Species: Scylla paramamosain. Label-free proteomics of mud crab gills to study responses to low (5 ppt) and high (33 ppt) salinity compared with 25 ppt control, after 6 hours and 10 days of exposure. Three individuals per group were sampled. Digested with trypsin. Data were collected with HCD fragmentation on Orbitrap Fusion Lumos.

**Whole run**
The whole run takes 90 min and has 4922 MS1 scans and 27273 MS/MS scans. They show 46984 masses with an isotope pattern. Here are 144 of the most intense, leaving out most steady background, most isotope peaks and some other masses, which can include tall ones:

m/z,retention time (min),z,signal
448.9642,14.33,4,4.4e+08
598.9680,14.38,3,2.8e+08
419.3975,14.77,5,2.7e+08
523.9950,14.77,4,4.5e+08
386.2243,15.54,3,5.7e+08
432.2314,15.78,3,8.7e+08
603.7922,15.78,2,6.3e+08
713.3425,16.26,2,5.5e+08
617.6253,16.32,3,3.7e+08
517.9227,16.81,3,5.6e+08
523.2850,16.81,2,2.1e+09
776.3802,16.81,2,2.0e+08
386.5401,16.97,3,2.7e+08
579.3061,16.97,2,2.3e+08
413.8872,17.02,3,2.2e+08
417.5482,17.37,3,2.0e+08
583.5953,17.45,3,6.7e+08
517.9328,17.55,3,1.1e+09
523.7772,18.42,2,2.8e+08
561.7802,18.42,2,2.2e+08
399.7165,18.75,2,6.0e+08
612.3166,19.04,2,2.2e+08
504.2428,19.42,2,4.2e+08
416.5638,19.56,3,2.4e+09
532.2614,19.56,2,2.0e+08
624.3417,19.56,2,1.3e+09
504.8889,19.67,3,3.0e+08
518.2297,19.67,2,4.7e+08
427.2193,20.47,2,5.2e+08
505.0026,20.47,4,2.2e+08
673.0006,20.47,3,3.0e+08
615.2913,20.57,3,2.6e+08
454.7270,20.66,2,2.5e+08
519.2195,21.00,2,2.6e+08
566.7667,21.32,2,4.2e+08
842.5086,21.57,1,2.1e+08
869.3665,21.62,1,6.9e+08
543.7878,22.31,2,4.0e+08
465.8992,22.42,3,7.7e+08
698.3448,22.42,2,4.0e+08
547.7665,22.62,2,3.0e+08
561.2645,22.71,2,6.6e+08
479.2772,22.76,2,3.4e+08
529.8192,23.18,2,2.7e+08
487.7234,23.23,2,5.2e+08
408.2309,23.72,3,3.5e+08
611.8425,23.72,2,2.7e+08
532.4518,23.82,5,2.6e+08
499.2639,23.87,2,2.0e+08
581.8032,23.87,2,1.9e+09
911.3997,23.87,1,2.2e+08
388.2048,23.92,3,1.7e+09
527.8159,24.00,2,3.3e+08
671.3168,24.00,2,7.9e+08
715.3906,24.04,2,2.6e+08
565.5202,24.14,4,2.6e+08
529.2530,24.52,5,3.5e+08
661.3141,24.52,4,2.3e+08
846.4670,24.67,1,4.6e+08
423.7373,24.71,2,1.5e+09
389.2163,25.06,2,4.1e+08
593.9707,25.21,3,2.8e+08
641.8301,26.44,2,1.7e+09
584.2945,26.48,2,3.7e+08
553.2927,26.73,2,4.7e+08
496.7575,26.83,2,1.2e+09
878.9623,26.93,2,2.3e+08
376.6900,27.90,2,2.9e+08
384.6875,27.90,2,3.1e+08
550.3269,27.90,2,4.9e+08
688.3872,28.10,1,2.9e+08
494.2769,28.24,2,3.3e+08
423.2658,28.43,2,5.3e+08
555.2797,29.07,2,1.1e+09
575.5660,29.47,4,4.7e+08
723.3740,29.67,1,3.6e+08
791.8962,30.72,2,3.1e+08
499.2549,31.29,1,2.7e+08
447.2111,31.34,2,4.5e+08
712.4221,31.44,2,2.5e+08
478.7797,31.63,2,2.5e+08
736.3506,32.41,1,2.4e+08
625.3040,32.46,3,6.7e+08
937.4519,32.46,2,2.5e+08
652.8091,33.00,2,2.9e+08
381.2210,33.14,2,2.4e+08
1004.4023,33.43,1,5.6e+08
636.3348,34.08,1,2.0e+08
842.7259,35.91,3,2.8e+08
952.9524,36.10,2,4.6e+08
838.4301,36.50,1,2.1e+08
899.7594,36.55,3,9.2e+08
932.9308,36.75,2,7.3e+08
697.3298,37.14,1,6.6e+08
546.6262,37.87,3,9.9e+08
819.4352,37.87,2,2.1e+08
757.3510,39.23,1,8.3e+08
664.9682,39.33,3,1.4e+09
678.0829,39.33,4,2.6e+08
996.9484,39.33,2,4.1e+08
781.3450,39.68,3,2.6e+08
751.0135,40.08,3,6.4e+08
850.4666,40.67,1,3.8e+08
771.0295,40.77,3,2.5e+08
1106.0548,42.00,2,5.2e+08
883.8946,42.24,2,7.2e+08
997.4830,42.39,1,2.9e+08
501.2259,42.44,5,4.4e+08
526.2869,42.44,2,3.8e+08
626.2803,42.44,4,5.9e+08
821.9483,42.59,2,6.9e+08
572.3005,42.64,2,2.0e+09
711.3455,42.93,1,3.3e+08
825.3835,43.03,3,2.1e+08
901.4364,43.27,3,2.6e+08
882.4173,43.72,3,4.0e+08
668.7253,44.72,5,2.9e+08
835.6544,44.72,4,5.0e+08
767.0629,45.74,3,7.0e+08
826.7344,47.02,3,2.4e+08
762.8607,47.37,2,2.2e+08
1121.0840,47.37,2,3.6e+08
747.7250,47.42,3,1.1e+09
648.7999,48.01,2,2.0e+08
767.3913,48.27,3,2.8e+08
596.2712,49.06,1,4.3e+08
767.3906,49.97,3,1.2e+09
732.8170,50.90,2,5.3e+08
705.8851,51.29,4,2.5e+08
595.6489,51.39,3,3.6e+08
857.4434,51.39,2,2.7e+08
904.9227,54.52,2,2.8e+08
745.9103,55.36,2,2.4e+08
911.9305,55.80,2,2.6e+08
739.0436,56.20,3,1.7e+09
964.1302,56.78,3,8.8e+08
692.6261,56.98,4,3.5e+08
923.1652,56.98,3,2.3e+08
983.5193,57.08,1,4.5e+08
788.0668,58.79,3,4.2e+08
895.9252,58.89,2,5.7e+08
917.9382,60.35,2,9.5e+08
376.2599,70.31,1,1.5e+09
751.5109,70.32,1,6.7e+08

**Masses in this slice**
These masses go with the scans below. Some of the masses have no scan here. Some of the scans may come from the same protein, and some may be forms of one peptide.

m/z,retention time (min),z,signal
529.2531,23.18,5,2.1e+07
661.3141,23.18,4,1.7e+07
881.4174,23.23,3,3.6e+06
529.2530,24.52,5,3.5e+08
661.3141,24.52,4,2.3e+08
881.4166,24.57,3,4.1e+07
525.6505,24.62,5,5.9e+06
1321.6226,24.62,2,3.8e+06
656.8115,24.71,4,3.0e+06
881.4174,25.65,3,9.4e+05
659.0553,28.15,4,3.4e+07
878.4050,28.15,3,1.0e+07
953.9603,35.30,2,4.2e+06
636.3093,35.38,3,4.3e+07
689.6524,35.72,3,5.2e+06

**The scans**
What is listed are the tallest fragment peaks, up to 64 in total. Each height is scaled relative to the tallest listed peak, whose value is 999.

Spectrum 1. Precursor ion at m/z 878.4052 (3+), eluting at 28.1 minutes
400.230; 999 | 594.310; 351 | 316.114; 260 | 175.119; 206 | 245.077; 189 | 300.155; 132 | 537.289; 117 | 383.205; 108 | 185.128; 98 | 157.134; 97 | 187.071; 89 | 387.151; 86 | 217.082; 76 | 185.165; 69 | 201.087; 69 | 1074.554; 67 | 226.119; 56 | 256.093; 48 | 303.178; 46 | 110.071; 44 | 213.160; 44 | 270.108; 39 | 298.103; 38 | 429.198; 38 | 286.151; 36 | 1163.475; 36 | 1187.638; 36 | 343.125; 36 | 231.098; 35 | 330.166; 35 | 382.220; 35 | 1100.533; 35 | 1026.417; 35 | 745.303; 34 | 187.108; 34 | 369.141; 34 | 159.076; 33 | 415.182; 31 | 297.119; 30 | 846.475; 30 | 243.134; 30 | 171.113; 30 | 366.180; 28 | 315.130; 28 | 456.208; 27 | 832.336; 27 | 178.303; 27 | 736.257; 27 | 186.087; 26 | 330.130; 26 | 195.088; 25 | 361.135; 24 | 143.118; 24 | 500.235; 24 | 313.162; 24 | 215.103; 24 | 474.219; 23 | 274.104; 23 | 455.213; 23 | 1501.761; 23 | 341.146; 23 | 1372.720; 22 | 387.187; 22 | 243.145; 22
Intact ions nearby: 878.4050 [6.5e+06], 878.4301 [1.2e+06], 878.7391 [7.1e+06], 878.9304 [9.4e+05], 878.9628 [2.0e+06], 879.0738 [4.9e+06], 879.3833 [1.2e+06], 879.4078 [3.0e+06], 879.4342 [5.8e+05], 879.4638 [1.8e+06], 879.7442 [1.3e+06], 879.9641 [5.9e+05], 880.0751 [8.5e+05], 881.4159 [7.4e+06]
Leading candidate: LADEAVASGSELVLDHGHSC[+47.9847]GHPQR
Estimated probability: 90%
From: Tyrosinase copper-binding domain-containing protein (O3P69_004988, A0AAW0UDF1)
Labelled peaks:
y(3)	400.230
y(5)	594.310
internal ADE	316.114
y(1)	175.119
internal DE	245.077
b(3)	300.155
y(4)	537.289
y(3)-NH3	383.205
b(2)	185.128
a(2)	157.134
internal AD	187.071
internal ADEA	387.151
internal SE	217.082
internal LV-CO	185.165
internal EA	201.087
internal PQ	226.119
internal GSE-H2O	256.093
y(2)	303.178
H immonium	110.071
internal LV	213.160
internal ADE-H2O	298.103
b(4)	429.198
y(2)-NH3	286.151
y(10)	1163.475
internal SEL	330.166
y(3)-H2O	382.220
y(9)	1026.417
y(6)	745.303
internal AS	159.076
internal DEAV	415.182
internal EL	243.134
internal AV	171.113
internal LDH	366.180
y(7)	832.336
internal HG	195.088
internal SGSE	361.135
internal AV-CO	143.118
b(5)	500.235
internal GSE	274.104
internal GSEL	387.187

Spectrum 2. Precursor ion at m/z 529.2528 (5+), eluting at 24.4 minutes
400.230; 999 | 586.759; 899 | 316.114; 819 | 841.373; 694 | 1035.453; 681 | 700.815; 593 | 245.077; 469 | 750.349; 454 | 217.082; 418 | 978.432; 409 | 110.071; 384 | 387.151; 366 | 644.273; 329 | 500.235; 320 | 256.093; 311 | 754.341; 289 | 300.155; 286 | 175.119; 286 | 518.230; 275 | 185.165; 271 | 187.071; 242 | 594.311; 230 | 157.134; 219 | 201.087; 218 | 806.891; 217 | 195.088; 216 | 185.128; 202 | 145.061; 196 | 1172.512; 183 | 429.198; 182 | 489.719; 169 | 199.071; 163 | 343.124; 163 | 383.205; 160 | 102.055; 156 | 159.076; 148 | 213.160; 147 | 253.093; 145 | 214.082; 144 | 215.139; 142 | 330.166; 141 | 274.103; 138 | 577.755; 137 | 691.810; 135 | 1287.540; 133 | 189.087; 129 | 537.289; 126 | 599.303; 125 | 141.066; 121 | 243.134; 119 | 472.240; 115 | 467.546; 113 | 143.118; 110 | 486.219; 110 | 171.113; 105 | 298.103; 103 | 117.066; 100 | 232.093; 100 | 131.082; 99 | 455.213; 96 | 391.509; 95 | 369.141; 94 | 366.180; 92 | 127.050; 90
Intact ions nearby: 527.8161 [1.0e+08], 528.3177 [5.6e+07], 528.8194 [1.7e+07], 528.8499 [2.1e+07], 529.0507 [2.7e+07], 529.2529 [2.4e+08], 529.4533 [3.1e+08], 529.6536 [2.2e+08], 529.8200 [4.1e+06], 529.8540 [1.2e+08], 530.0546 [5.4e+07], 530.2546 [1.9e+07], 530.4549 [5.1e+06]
Against scan 1, this peptide measures about 9.03 Da heavier. The peaks in common include scan 1's b(2), b(3), b(4), b(5), y(1), y(3), y(4) and y(5). Moved by the same mass: scan 1's y(6) to 754.341, y(7) to 841.373, y(9) to 1035.453, y(10) to 1172.512.
Leading candidate: LADEAVASGSELVLDHGHSC[+57.0215]GHPQR
Estimated probability: 99%
From: Tyrosinase copper-binding domain-containing protein (O3P69_004988, A0AAW0UDF1)
Labelled peaks:
y(3)	400.230
y(10)^2	586.759
internal ADE	316.114
y(7)	841.373
y(9)	1035.453
y(12)^2	700.815
internal DE	245.077
y(13)^2	750.349
internal SE	217.082
y(8)	978.432
H immonium	110.071
internal ADEA	387.151
y(11)^2	644.273
b(5)	500.235
internal GSE-H2O	256.093
y(6)	754.341
b(3)	300.155
y(1)	175.119
y(9)^2	518.230
internal LV-CO	185.165
internal AD	187.071
y(5)	594.311
a(2)	157.134
internal EA	201.087
y(14)^2	806.891
internal HG	195.088
b(2)	185.128
internal SG	145.061
y(10)	1172.512
b(4)	429.198
y(8)^2	489.719
internal SE-H2O	199.071
y(3)-NH3	383.205
E immonium	102.055
internal AS	159.076
internal LV	213.160
internal DH	253.093
internal SGS-H2O	214.082
internal EL-CO	215.139
internal SEL	330.166
internal GSE	274.103
y(10)-H2O^2	577.755
y(12)-H2O^2	691.810
y(11)	1287.540
internal SE-CO	189.087
y(4)	537.289
b(6)	599.303
internal AS-H2O	141.066
internal EL	243.134
a(5)	472.240
y(12)^3	467.546
internal AV-CO	143.118
internal AV	171.113
internal ADE-H2O	298.103
internal SG-CO	117.066
internal SGS	232.093
internal AS-CO	131.082
y(10)^3	391.509
internal LDH	366.180
internal SG-H2O	127.050

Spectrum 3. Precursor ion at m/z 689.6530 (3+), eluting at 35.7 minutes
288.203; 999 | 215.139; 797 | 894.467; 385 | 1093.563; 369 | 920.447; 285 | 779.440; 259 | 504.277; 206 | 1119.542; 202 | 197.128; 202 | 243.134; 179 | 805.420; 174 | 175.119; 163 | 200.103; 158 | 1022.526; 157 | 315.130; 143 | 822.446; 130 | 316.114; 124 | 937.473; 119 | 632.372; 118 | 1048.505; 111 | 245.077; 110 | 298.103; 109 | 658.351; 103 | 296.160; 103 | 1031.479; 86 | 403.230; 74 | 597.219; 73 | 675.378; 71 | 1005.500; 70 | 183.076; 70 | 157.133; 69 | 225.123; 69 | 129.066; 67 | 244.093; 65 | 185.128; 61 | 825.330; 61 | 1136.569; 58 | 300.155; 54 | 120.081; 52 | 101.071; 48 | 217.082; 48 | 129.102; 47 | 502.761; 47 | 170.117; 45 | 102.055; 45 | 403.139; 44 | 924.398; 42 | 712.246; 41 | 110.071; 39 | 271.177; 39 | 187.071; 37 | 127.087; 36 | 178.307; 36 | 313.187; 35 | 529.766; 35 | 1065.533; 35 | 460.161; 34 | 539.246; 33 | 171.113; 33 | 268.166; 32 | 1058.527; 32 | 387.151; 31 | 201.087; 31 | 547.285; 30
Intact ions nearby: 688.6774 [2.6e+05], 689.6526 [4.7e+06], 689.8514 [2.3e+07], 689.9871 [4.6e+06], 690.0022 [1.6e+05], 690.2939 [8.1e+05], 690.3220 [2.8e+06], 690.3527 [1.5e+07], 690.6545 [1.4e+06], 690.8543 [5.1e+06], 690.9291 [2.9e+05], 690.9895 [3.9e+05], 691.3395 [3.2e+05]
Relative to scan 2, this peptide measures about 575.29 Da lighter. The peaks in common include that scan's b(2) and b(3). Moved by the same mass: that scan's y(8) to 403.139 (y(3) here), y(9) to 460.161 (y(4) here), y(10) to 597.219 (y(5) here), y(11) to 712.246 (y(6) here).
Leading candidate: LADEAVASGSELVLDHGHSC[+57.0215]
Estimated probability: 90%
From: Tyrosinase copper-binding domain-containing protein (O3P69_004988, A0AAW0UDF1)
Labelled peaks:
y(5)	597.219
a(2)	157.133
b(2)	185.128
y(7)	825.330
b(3)	300.155
E immonium	102.055
y(3)	403.139
y(8)	924.398
y(6)	712.246
H immonium	110.071
y(4)	460.161

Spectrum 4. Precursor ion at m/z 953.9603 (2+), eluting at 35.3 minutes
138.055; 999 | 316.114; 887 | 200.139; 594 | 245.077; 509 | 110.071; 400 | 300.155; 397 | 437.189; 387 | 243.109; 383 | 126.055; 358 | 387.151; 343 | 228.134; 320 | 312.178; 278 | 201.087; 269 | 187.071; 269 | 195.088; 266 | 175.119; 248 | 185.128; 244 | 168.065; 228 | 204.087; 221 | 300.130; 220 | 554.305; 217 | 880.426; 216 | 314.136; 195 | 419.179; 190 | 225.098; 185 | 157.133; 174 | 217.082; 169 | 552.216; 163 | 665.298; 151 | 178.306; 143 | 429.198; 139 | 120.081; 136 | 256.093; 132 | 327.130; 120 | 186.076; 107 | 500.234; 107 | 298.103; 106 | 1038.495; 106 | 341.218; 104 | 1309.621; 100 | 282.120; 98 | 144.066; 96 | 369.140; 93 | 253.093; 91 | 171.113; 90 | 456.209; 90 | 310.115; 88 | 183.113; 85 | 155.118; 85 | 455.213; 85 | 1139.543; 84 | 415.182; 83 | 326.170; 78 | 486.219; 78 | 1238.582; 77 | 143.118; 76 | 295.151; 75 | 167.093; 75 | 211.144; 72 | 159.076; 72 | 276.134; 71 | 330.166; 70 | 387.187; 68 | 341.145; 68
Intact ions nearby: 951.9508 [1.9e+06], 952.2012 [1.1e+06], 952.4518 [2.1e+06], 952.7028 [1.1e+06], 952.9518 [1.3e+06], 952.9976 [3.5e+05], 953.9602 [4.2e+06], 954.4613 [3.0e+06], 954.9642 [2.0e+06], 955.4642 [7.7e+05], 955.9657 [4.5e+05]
Against scan 3, this peptide measures about 160.03 Da lighter. The peaks in common include that scan's b(2) and b(3). Moved by the same mass: scan 3's y(3) to 243.109 (y(2) here), y(4) to 300.130 (y(3) here), y(5) to 437.189 (y(4) here), y(6) to 552.216 (y(5) here), y(7) to 665.298 (y(6) here).
Leading candidate: LADEAVASGSELVLDHGHS
Estimated probability: 99%
From: Tyrosinase copper-binding domain-containing protein (O3P69_004988, A0AAW0UDF1)
Labelled peaks:
internal ADE	316.114
H immonium	110.071
b(3)	300.155
y(4)	437.189
y(2)	243.109
internal ADEA	387.151
b(2)	185.128
y(3)	300.130
y(4)-H2O	419.179
y(2)-H2O	225.098
a(2)	157.133
y(5)	552.216
y(6)	665.298
b(4)	429.198
b(5)	500.234
internal ADE-H2O	298.103
y(3)-H2O	282.120
internal DHG	310.115
internal DEAV	415.182
internal SEL	330.166
internal GSEL	387.187

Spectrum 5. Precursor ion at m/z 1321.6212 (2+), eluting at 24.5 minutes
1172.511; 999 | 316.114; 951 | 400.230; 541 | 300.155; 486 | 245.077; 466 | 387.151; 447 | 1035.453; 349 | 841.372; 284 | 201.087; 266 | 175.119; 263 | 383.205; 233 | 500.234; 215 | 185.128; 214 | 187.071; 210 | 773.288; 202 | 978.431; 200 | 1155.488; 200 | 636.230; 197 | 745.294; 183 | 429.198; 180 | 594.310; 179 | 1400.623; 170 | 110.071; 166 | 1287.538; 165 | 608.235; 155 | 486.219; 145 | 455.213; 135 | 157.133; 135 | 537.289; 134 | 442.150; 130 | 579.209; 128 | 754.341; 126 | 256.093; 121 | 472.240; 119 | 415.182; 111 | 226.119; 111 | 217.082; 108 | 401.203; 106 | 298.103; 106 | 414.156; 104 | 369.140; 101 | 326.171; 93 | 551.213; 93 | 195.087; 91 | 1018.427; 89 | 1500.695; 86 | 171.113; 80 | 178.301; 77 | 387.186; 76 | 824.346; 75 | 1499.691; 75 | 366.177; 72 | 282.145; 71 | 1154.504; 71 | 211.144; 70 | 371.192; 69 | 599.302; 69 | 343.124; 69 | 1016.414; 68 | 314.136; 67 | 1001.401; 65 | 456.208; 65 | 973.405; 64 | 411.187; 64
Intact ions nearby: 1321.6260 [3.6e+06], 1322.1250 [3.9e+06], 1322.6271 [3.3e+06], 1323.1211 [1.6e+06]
Same neutral mass as scan 2, in a different charge state and at about the same time. Shared peaks include that scan's y(4), y(5), y(6), y(7), y(8), y(9), y(10) and y(11).
Leading candidate: LADEAVASGSELVLDHGHSC[+57.0215]GHPQR
Estimated probability: 99%
From: Tyrosinase copper-binding domain-containing protein (O3P69_004988, A0AAW0UDF1)
Labelled peaks:
y(10)	1172.511
internal ADE	316.114
y(3)	400.230
b(3)	300.155
internal DE	245.077
internal ADEA	387.151
y(9)	1035.453
y(7)	841.372
internal EA	201.087
y(1)	175.119
y(3)-NH3	383.205
b(5)	500.234
b(2)	185.128
internal AD	187.071
y(8)	978.431
y(10)-NH3	1155.488
b(4)	429.198
y(5)	594.310
y(12)	1400.623
H immonium	110.071
y(11)	1287.538
a(2)	157.133
y(4)	537.289
internal GHSC[+57.0215]	442.150
y(6)	754.341
a(5)	472.240
internal DEAV	415.182
internal PQ	226.119
internal SE	217.082
a(4)	401.203
internal ADE-H2O	298.103
internal HG	195.087
y(9)-NH3	1018.427
y(13) M+1	1500.695
internal AV	171.113
internal GSEL	387.186
y(7)-NH3	824.346
y(13)	1499.691
internal LDH	366.177
b(3)-H2O	282.145
y(10)-H2O	1154.504
internal EAVA	371.192
b(6)	599.302
b(4)-H2O	411.187

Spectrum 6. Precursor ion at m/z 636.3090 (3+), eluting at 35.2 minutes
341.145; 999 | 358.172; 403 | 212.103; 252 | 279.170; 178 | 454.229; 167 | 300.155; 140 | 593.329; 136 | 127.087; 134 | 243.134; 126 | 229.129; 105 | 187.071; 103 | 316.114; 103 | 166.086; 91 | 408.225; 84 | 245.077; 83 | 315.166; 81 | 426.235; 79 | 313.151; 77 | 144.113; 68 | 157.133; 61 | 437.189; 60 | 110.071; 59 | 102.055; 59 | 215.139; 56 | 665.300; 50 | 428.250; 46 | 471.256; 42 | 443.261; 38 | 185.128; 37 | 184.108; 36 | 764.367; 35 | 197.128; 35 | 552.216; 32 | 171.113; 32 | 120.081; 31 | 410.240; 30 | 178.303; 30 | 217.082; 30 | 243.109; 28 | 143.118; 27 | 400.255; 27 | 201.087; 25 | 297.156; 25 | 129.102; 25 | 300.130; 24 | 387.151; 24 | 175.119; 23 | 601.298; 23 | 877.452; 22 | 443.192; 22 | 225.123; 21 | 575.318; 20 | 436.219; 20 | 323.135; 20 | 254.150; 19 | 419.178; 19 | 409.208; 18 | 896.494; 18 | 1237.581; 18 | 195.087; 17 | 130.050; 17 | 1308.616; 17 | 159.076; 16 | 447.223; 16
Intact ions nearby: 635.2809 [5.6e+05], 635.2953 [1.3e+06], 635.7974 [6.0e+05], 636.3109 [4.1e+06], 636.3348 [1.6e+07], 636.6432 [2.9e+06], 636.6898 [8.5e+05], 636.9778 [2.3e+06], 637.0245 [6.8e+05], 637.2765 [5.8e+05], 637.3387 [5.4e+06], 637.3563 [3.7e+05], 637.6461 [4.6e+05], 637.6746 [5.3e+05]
Same neutral mass as scan 4, in a different charge state and at about the same time. The peaks in common include scan 4's b(2), b(3), y(2), y(3), y(4), y(5) and y(6).
Leading candidate: LADEAVASGSELVLDHGHS
Estimated probability: 90%
From: Tyrosinase copper-binding domain-containing protein (O3P69_004988, A0AAW0UDF1)
Labelled peaks:
b(3)	300.155
a(2)	157.133
y(4)	437.189
H immonium	110.071
E immonium	102.055
y(6)	665.300
b(2)	185.128
y(7)	764.367
y(5)	552.216
y(2)	243.109
y(3)	300.130
y(8)	877.452
y(4)-H2O	419.178
y(12)	1237.581
y(13)	1308.616

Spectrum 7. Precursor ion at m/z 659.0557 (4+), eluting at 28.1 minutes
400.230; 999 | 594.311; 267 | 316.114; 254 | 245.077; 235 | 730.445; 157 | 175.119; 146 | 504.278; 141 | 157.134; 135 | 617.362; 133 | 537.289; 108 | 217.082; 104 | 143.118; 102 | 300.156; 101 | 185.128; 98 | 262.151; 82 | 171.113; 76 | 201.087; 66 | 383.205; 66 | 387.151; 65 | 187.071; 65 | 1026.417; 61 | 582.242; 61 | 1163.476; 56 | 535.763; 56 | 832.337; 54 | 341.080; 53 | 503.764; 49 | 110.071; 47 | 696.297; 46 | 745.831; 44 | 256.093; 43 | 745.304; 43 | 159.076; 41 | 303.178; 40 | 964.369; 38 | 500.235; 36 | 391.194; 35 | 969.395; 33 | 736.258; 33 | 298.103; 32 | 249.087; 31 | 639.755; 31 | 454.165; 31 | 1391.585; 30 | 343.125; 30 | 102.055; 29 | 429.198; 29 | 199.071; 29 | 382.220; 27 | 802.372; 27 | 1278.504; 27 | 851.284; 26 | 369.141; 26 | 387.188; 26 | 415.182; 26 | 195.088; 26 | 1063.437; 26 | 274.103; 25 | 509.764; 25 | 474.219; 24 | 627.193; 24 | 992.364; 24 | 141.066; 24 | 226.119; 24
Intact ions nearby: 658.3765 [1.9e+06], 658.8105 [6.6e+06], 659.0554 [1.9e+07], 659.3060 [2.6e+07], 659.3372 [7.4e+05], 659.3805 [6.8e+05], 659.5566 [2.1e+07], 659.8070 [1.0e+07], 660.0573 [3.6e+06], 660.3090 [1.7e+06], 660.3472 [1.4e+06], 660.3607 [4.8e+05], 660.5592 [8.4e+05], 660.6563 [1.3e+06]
The same neutral mass as scan 1, in a different charge state and at about the same time. Shared peaks include scan 1's y(2), y(3), y(4), y(5), y(6), y(7), y(9) and y(10).
Leading candidate: LADEAVASGSELVLDHGHSC[+47.9847]GHPQR
Estimated probability: 90%
From: Tyrosinase copper-binding domain-containing protein (O3P69_004988, A0AAW0UDF1)
Labelled peaks:
y(3)	400.230
y(5)	594.311
internal ADE	316.114
internal DE	245.077
y(1)	175.119
a(2)	157.134
y(4)	537.289
internal SE	217.082
internal AV-CO	143.118
b(3)	300.156
b(2)	185.128
internal AV	171.113
internal EA	201.087
y(3)-NH3	383.205
internal ADEA	387.151
internal AD	187.071
y(9)	1026.417
y(10)^2	582.242
y(10)	1163.476
y(7)	832.337
H immonium	110.071
y(12)^2	696.297
y(13)^2	745.831
internal GSE-H2O	256.093
y(6)	745.304
internal AS	159.076
y(2)	303.178
b(5)	500.235
y(8)	969.395
internal ADE-H2O	298.103
y(11)^2	639.755
y(12)	1391.585
E immonium	102.055
b(4)	429.198
internal SE-H2O	199.071
y(3)-H2O	382.220
y(14)^2	802.372
y(11)	1278.504
internal GSEL	387.188
internal DEAV	415.182
internal HG	195.088
internal GSE	274.103
internal AS-H2O	141.066
internal PQ	226.119

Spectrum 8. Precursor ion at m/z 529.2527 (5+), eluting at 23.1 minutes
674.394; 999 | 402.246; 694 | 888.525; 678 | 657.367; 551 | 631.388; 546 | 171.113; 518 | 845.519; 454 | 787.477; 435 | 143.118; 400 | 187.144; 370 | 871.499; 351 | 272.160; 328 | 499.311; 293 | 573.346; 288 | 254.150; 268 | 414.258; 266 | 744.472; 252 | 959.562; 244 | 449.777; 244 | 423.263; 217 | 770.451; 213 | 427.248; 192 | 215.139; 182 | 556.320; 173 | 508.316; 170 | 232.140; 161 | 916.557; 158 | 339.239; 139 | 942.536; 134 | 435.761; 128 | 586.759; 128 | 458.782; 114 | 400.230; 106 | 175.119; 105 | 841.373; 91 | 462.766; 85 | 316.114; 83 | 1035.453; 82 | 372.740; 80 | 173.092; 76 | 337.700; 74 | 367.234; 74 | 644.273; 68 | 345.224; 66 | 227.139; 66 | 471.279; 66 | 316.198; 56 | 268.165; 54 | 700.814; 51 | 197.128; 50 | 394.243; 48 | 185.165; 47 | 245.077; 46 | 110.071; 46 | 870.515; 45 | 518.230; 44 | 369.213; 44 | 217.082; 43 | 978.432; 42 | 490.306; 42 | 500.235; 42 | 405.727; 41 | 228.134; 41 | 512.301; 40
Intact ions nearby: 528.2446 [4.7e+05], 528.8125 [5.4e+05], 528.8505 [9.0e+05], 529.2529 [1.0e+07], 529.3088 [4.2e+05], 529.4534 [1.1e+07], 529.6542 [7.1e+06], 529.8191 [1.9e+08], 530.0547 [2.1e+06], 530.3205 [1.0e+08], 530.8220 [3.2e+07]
Same precursor as scan 2. Recurring here: that scan's y(3), y(7), y(8), y(9), y(9)^2, y(10)^2, y(11)^2 and y(12)^2.
Leading candidate: LADEAVASGSELVLDHGHSC[+57.0215]GHPQR
Estimated probability: 90%
From: Tyrosinase copper-binding domain-containing protein (O3P69_004988, A0AAW0UDF1)
Labelled peaks:
a(3)	272.160
y(10)^2	586.759
y(3)	400.230
y(1)	175.119
y(7)	841.373
y(9)	1035.453
y(11)^2	644.273
y(12)^2	700.814
H immonium	110.071
y(9)^2	518.230
y(8)	978.432
b(5)	500.235

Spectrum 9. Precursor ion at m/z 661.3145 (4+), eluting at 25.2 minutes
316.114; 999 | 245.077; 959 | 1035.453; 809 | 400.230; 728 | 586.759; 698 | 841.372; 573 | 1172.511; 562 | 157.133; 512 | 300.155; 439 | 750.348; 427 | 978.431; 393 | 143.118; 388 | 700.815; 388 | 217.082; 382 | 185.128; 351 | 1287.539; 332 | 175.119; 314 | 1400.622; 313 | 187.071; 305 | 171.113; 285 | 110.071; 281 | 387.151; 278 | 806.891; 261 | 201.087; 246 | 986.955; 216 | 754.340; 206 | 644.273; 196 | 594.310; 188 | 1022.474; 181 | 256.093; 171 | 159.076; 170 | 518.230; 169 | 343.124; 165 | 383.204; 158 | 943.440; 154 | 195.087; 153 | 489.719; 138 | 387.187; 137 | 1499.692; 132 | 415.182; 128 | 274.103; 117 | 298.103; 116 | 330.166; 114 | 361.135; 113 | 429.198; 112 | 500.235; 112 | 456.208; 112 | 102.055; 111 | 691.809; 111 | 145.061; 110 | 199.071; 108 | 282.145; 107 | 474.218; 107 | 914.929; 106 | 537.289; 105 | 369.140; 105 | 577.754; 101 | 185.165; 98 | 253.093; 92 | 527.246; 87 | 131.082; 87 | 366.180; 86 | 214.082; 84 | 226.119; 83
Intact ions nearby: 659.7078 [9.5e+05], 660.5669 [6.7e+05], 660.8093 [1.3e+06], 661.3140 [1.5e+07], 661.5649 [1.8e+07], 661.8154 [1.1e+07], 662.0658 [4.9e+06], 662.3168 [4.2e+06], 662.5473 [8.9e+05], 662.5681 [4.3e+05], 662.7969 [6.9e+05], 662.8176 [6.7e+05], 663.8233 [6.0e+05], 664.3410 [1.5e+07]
Same neutral mass as scan 5, in a different charge state. The peaks in common include that scan's y(6), y(7), y(8), y(9), y(10), y(11), y(12) and y(13).
Leading candidate: LADEAVASGSELVLDHGHSC[+57.0215]GHPQR
Estimated probability: 99%
From: Tyrosinase copper-binding domain-containing protein (O3P69_004988, A0AAW0UDF1)
Labelled peaks:
internal ADE	316.114
internal DE	245.077
y(9)	1035.453
y(3)	400.230
y(10)^2	586.759
y(7)	841.372
y(10)	1172.511
a(2)	157.133
b(3)	300.155
y(13)^2	750.348
y(8)	978.431
internal AV-CO	143.118
y(12)^2	700.815
internal SE	217.082
b(2)	185.128
y(11)	1287.539
y(1)	175.119
y(12)	1400.622
internal AD	187.071
internal AV	171.113
H immonium	110.071
internal ADEA	387.151
y(14)^2	806.891
internal EA	201.087
y(18)^2	986.955
y(6)	754.340
y(11)^2	644.273
y(5)	594.310
y(19)^2	1022.474
internal GSE-H2O	256.093
internal AS	159.076
y(9)^2	518.230
y(3)-NH3	383.204
y(17)^2	943.440
internal HG	195.087
y(8)^2	489.719
internal GSEL	387.187
y(13)	1499.692
internal DEAV	415.182
internal GSE	274.103
internal ADE-H2O	298.103
internal SEL	330.166
internal SGSE	361.135
b(4)	429.198
b(5)	500.235
E immonium	102.055
y(12)-H2O^2	691.809
internal SG	145.061
internal SE-H2O	199.071
b(3)-H2O	282.145
y(16)^2	914.929
y(4)	537.289
y(10)-H2O^2	577.754
internal DH	253.093
internal AS-CO	131.082
internal LDH	366.180
internal PQ	226.119

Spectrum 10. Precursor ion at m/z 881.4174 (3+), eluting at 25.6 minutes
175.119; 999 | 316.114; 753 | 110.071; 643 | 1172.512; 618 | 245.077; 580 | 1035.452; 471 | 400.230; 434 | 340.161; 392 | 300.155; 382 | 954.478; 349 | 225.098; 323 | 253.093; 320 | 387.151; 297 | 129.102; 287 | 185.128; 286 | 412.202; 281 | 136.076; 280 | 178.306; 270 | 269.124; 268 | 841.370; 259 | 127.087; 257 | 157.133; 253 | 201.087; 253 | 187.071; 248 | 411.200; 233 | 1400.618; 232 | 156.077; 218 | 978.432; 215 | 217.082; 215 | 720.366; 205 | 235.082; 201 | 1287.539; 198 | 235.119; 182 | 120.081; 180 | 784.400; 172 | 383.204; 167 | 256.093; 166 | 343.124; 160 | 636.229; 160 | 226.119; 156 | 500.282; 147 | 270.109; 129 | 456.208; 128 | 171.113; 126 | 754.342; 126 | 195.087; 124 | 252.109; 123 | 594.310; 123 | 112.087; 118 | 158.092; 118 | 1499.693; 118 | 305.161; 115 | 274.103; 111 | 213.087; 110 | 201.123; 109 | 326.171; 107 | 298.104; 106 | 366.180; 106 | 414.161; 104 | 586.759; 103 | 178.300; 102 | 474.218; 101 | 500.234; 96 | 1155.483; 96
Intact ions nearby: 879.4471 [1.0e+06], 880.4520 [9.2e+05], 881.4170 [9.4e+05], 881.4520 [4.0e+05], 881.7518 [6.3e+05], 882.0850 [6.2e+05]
Same neutral mass as scan 9, in a different charge state and at about the same time. The peaks in common include that scan's y(7), y(8), y(9), y(10), y(10)^2, y(11), y(12) and y(13).
Leading candidate: LADEAVASGSELVLDHGHSC[+57.0215]GHPQR
Estimated probability: 99%
From: Tyrosinase copper-binding domain-containing protein (O3P69_004988, A0AAW0UDF1)
Labelled peaks:
y(1)	175.119
internal ADE	316.114
H immonium	110.071
y(10)	1172.512
y(9)	1035.452
y(3)	400.230
b(3)	300.155
internal ADEA	387.151
b(2)	185.128
y(7)	841.370
a(2)	157.133
y(12)	1400.618
y(8)	978.432
y(11)	1287.539
y(3)-NH3	383.204
internal GSE-H2O	256.093
y(6)	754.342
y(5)	594.310
R-NH3 immonium	112.087
y(1)-NH3	158.092
y(13)	1499.693
internal GSE	274.103
internal ADE-H2O	298.104
internal LDH	366.180
y(10)^2	586.759
b(5)	500.234
y(10)-NH3	1155.483

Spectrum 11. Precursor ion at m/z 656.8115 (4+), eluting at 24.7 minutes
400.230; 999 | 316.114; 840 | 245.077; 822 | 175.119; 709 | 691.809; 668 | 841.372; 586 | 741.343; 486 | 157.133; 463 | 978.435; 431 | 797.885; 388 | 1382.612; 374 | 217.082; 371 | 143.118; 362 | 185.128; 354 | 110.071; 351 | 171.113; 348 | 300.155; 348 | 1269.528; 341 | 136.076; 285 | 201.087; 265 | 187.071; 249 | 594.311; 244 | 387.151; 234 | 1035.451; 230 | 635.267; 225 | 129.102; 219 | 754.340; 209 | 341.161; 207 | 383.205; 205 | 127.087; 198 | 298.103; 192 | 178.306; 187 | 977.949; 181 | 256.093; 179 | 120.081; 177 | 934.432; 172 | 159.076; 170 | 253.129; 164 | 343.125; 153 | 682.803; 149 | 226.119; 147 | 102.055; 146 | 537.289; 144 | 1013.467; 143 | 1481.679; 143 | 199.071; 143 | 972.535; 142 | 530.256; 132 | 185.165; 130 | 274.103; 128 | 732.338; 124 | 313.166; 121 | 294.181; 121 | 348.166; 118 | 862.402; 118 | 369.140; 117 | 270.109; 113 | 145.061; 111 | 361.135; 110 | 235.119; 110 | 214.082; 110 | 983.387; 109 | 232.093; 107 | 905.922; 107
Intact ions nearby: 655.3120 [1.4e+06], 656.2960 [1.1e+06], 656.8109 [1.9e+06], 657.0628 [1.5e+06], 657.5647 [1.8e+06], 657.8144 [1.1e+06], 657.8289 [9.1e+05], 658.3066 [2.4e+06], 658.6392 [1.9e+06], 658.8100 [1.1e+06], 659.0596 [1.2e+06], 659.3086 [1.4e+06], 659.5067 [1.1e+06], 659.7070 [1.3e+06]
Against scan 8, this peptide measures about 18.01 Da lighter. Shared peaks include that scan's y(1), y(3), y(7), y(8) and y(9). Moved by the same mass, divided by the ion's charge: that scan's y(11)^2 to 635.267, y(12)^2 to 691.809.
Leading candidate: LADEAVASGSELVLD[-18.0106]HGHSC[+57.0215]GHPQR
Estimated probability: 85%
From: Tyrosinase copper-binding domain-containing protein (O3P69_004988, A0AAW0UDF1)
Labelled peaks:
y(3)	400.230
internal ADE	316.114
internal DE	245.077
y(1)	175.119
y(12)^2	691.809
y(7)	841.372
y(13)^2	741.343
a(2)	157.133
y(8)	978.435
y(14)^2	797.885
y(12)	1382.612
internal SE	217.082
internal AV-CO	143.118
b(2)	185.128
H immonium	110.071
internal AV	171.113
b(3)	300.155
y(11)	1269.528
internal EA	201.087
internal AD	187.071
y(5)	594.311
internal ADEA	387.151
y(9)	1035.451
y(11)^2	635.267
y(6)	754.340
y(3)-NH3	383.205
internal ADE-H2O	298.103
y(18)^2	977.949
internal GSE-H2O	256.093
y(17)^2	934.432
internal AS	159.076
y(12)-H2O^2	682.803
internal PQ	226.119
E immonium	102.055
y(4)	537.289
y(19)^2	1013.467
y(13)	1481.679
internal SE-H2O	199.071
internal GSE	274.103
y(13)-H2O^2	732.338
internal LD[-18.0106]H	348.166
y(15)^2	862.402
internal SG	145.061
internal SGSE	361.135
internal HP	235.119
internal SGS-H2O	214.082
internal SGS	232.093
y(16)^2	905.922

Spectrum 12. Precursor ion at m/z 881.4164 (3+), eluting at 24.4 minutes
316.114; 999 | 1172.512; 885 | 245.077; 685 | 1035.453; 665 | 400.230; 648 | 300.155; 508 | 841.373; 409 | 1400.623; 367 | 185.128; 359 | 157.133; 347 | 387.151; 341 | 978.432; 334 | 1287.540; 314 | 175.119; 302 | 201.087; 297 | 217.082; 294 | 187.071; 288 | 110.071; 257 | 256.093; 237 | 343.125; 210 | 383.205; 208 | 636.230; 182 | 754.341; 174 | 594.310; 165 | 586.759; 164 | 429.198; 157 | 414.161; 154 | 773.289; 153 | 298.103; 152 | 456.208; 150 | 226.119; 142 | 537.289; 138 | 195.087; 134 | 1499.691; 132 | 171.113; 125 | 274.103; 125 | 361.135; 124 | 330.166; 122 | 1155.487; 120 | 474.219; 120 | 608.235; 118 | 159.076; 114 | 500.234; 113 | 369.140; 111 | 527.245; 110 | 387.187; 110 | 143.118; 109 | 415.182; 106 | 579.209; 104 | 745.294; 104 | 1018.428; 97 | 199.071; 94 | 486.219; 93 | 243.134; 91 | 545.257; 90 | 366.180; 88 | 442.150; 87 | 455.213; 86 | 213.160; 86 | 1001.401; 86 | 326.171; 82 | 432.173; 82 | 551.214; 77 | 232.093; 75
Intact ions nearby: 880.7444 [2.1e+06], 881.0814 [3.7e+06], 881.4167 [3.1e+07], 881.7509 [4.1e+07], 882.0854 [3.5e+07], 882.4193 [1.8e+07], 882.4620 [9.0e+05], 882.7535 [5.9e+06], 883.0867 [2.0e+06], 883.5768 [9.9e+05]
The same neutral mass as scan 2, in a different charge state and at about the same time. Recurring here: scan 2's y(5), y(6), y(7), y(8), y(9), y(10), y(10)^2 and y(11).
Leading candidate: LADEAVASGSELVLDHGHSC[+57.0215]GHPQR
Estimated probability: 99%
From: Tyrosinase copper-binding domain-containing protein (O3P69_004988, A0AAW0UDF1)
Labelled peaks:
internal ADE	316.114
y(10)	1172.512
internal DE	245.077
y(9)	1035.453
y(3)	400.230
b(3)	300.155
y(7)	841.373
y(12)	1400.623
b(2)	185.128
a(2)	157.133
internal ADEA	387.151
y(8)	978.432
y(11)	1287.540
y(1)	175.119
internal EA	201.087
internal SE	217.082
internal AD	187.071
H immonium	110.071
internal GSE-H2O	256.093
y(3)-NH3	383.205
y(6)	754.341
y(5)	594.310
y(10)^2	586.759
b(4)	429.198
internal ADE-H2O	298.103
internal PQ	226.119
y(4)	537.289
internal HG	195.087
y(13)	1499.691
internal AV	171.113
internal GSE	274.103
internal SGSE	361.135
internal SEL	330.166
y(10)-NH3	1155.487
internal AS	159.076
b(5)	500.234
internal GSEL	387.187
internal AV-CO	143.118
internal DEAV	415.182
y(9)-NH3	1018.428
internal SE-H2O	199.071
internal EL	243.134
internal LDH	366.180
internal GHSC[+57.0215]	442.150
internal LV	213.160
internal SGS	232.093

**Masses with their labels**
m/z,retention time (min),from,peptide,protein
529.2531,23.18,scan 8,LADEAVASGSELVLDHGHSC[+57.0215]GHPQR,Tyrosinase copper-binding domain-containing protein (A0AAW0UDF1)
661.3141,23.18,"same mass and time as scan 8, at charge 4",LADEAVASGSELVLDHGHSC[+57.0215]GHPQR,Tyrosinase copper-binding domain-containing protein (A0AAW0UDF1)
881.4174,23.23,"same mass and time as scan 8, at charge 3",LADEAVASGSELVLDHGHSC[+57.0215]GHPQR,Tyrosinase copper-binding domain-containing protein (A0AAW0UDF1)
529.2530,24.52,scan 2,LADEAVASGSELVLDHGHSC[+57.0215]GHPQR,Tyrosinase copper-binding domain-containing protein (A0AAW0UDF1)
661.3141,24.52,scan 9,LADEAVASGSELVLDHGHSC[+57.0215]GHPQR,Tyrosinase copper-binding domain-containing protein (A0AAW0UDF1)
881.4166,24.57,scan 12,LADEAVASGSELVLDHGHSC[+57.0215]GHPQR,Tyrosinase copper-binding domain-containing protein (A0AAW0UDF1)
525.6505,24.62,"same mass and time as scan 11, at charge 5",LADEAVASGSELVLD[-18.0106]HGHSC[+57.0215]GHPQR,Tyrosinase copper-binding domain-containing protein (A0AAW0UDF1)
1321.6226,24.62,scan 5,LADEAVASGSELVLDHGHSC[+57.0215]GHPQR,Tyrosinase copper-binding domain-containing protein (A0AAW0UDF1)
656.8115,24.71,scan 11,LADEAVASGSELVLD[-18.0106]HGHSC[+57.0215]GHPQR,Tyrosinase copper-binding domain-containing protein (A0AAW0UDF1)
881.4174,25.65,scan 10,LADEAVASGSELVLDHGHSC[+57.0215]GHPQR,Tyrosinase copper-binding domain-containing protein (A0AAW0UDF1)
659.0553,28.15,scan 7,LADEAVASGSELVLDHGHSC[+47.9847]GHPQR,Tyrosinase copper-binding domain-containing protein (A0AAW0UDF1)
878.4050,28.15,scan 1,LADEAVASGSELVLDHGHSC[+47.9847]GHPQR,Tyrosinase copper-binding domain-containing protein (A0AAW0UDF1)
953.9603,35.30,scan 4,LADEAVASGSELVLDHGHS,Tyrosinase copper-binding domain-containing protein (A0AAW0UDF1)
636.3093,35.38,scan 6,LADEAVASGSELVLDHGHS,Tyrosinase copper-binding domain-containing protein (A0AAW0UDF1)
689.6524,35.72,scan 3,LADEAVASGSELVLDHGHSC[+57.0215],Tyrosinase copper-binding domain-containing protein (A0AAW0UDF1)

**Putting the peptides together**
- Scans 1, 2, 3, 4, 5, 6, 7, 8, 9, 10, 11 and 12: 3 peptides of Tyrosinase copper-binding domain-containing protein (O3P69_004988, A0AAW0UDF1). These scans cover residues 552-576 of its 834 residues.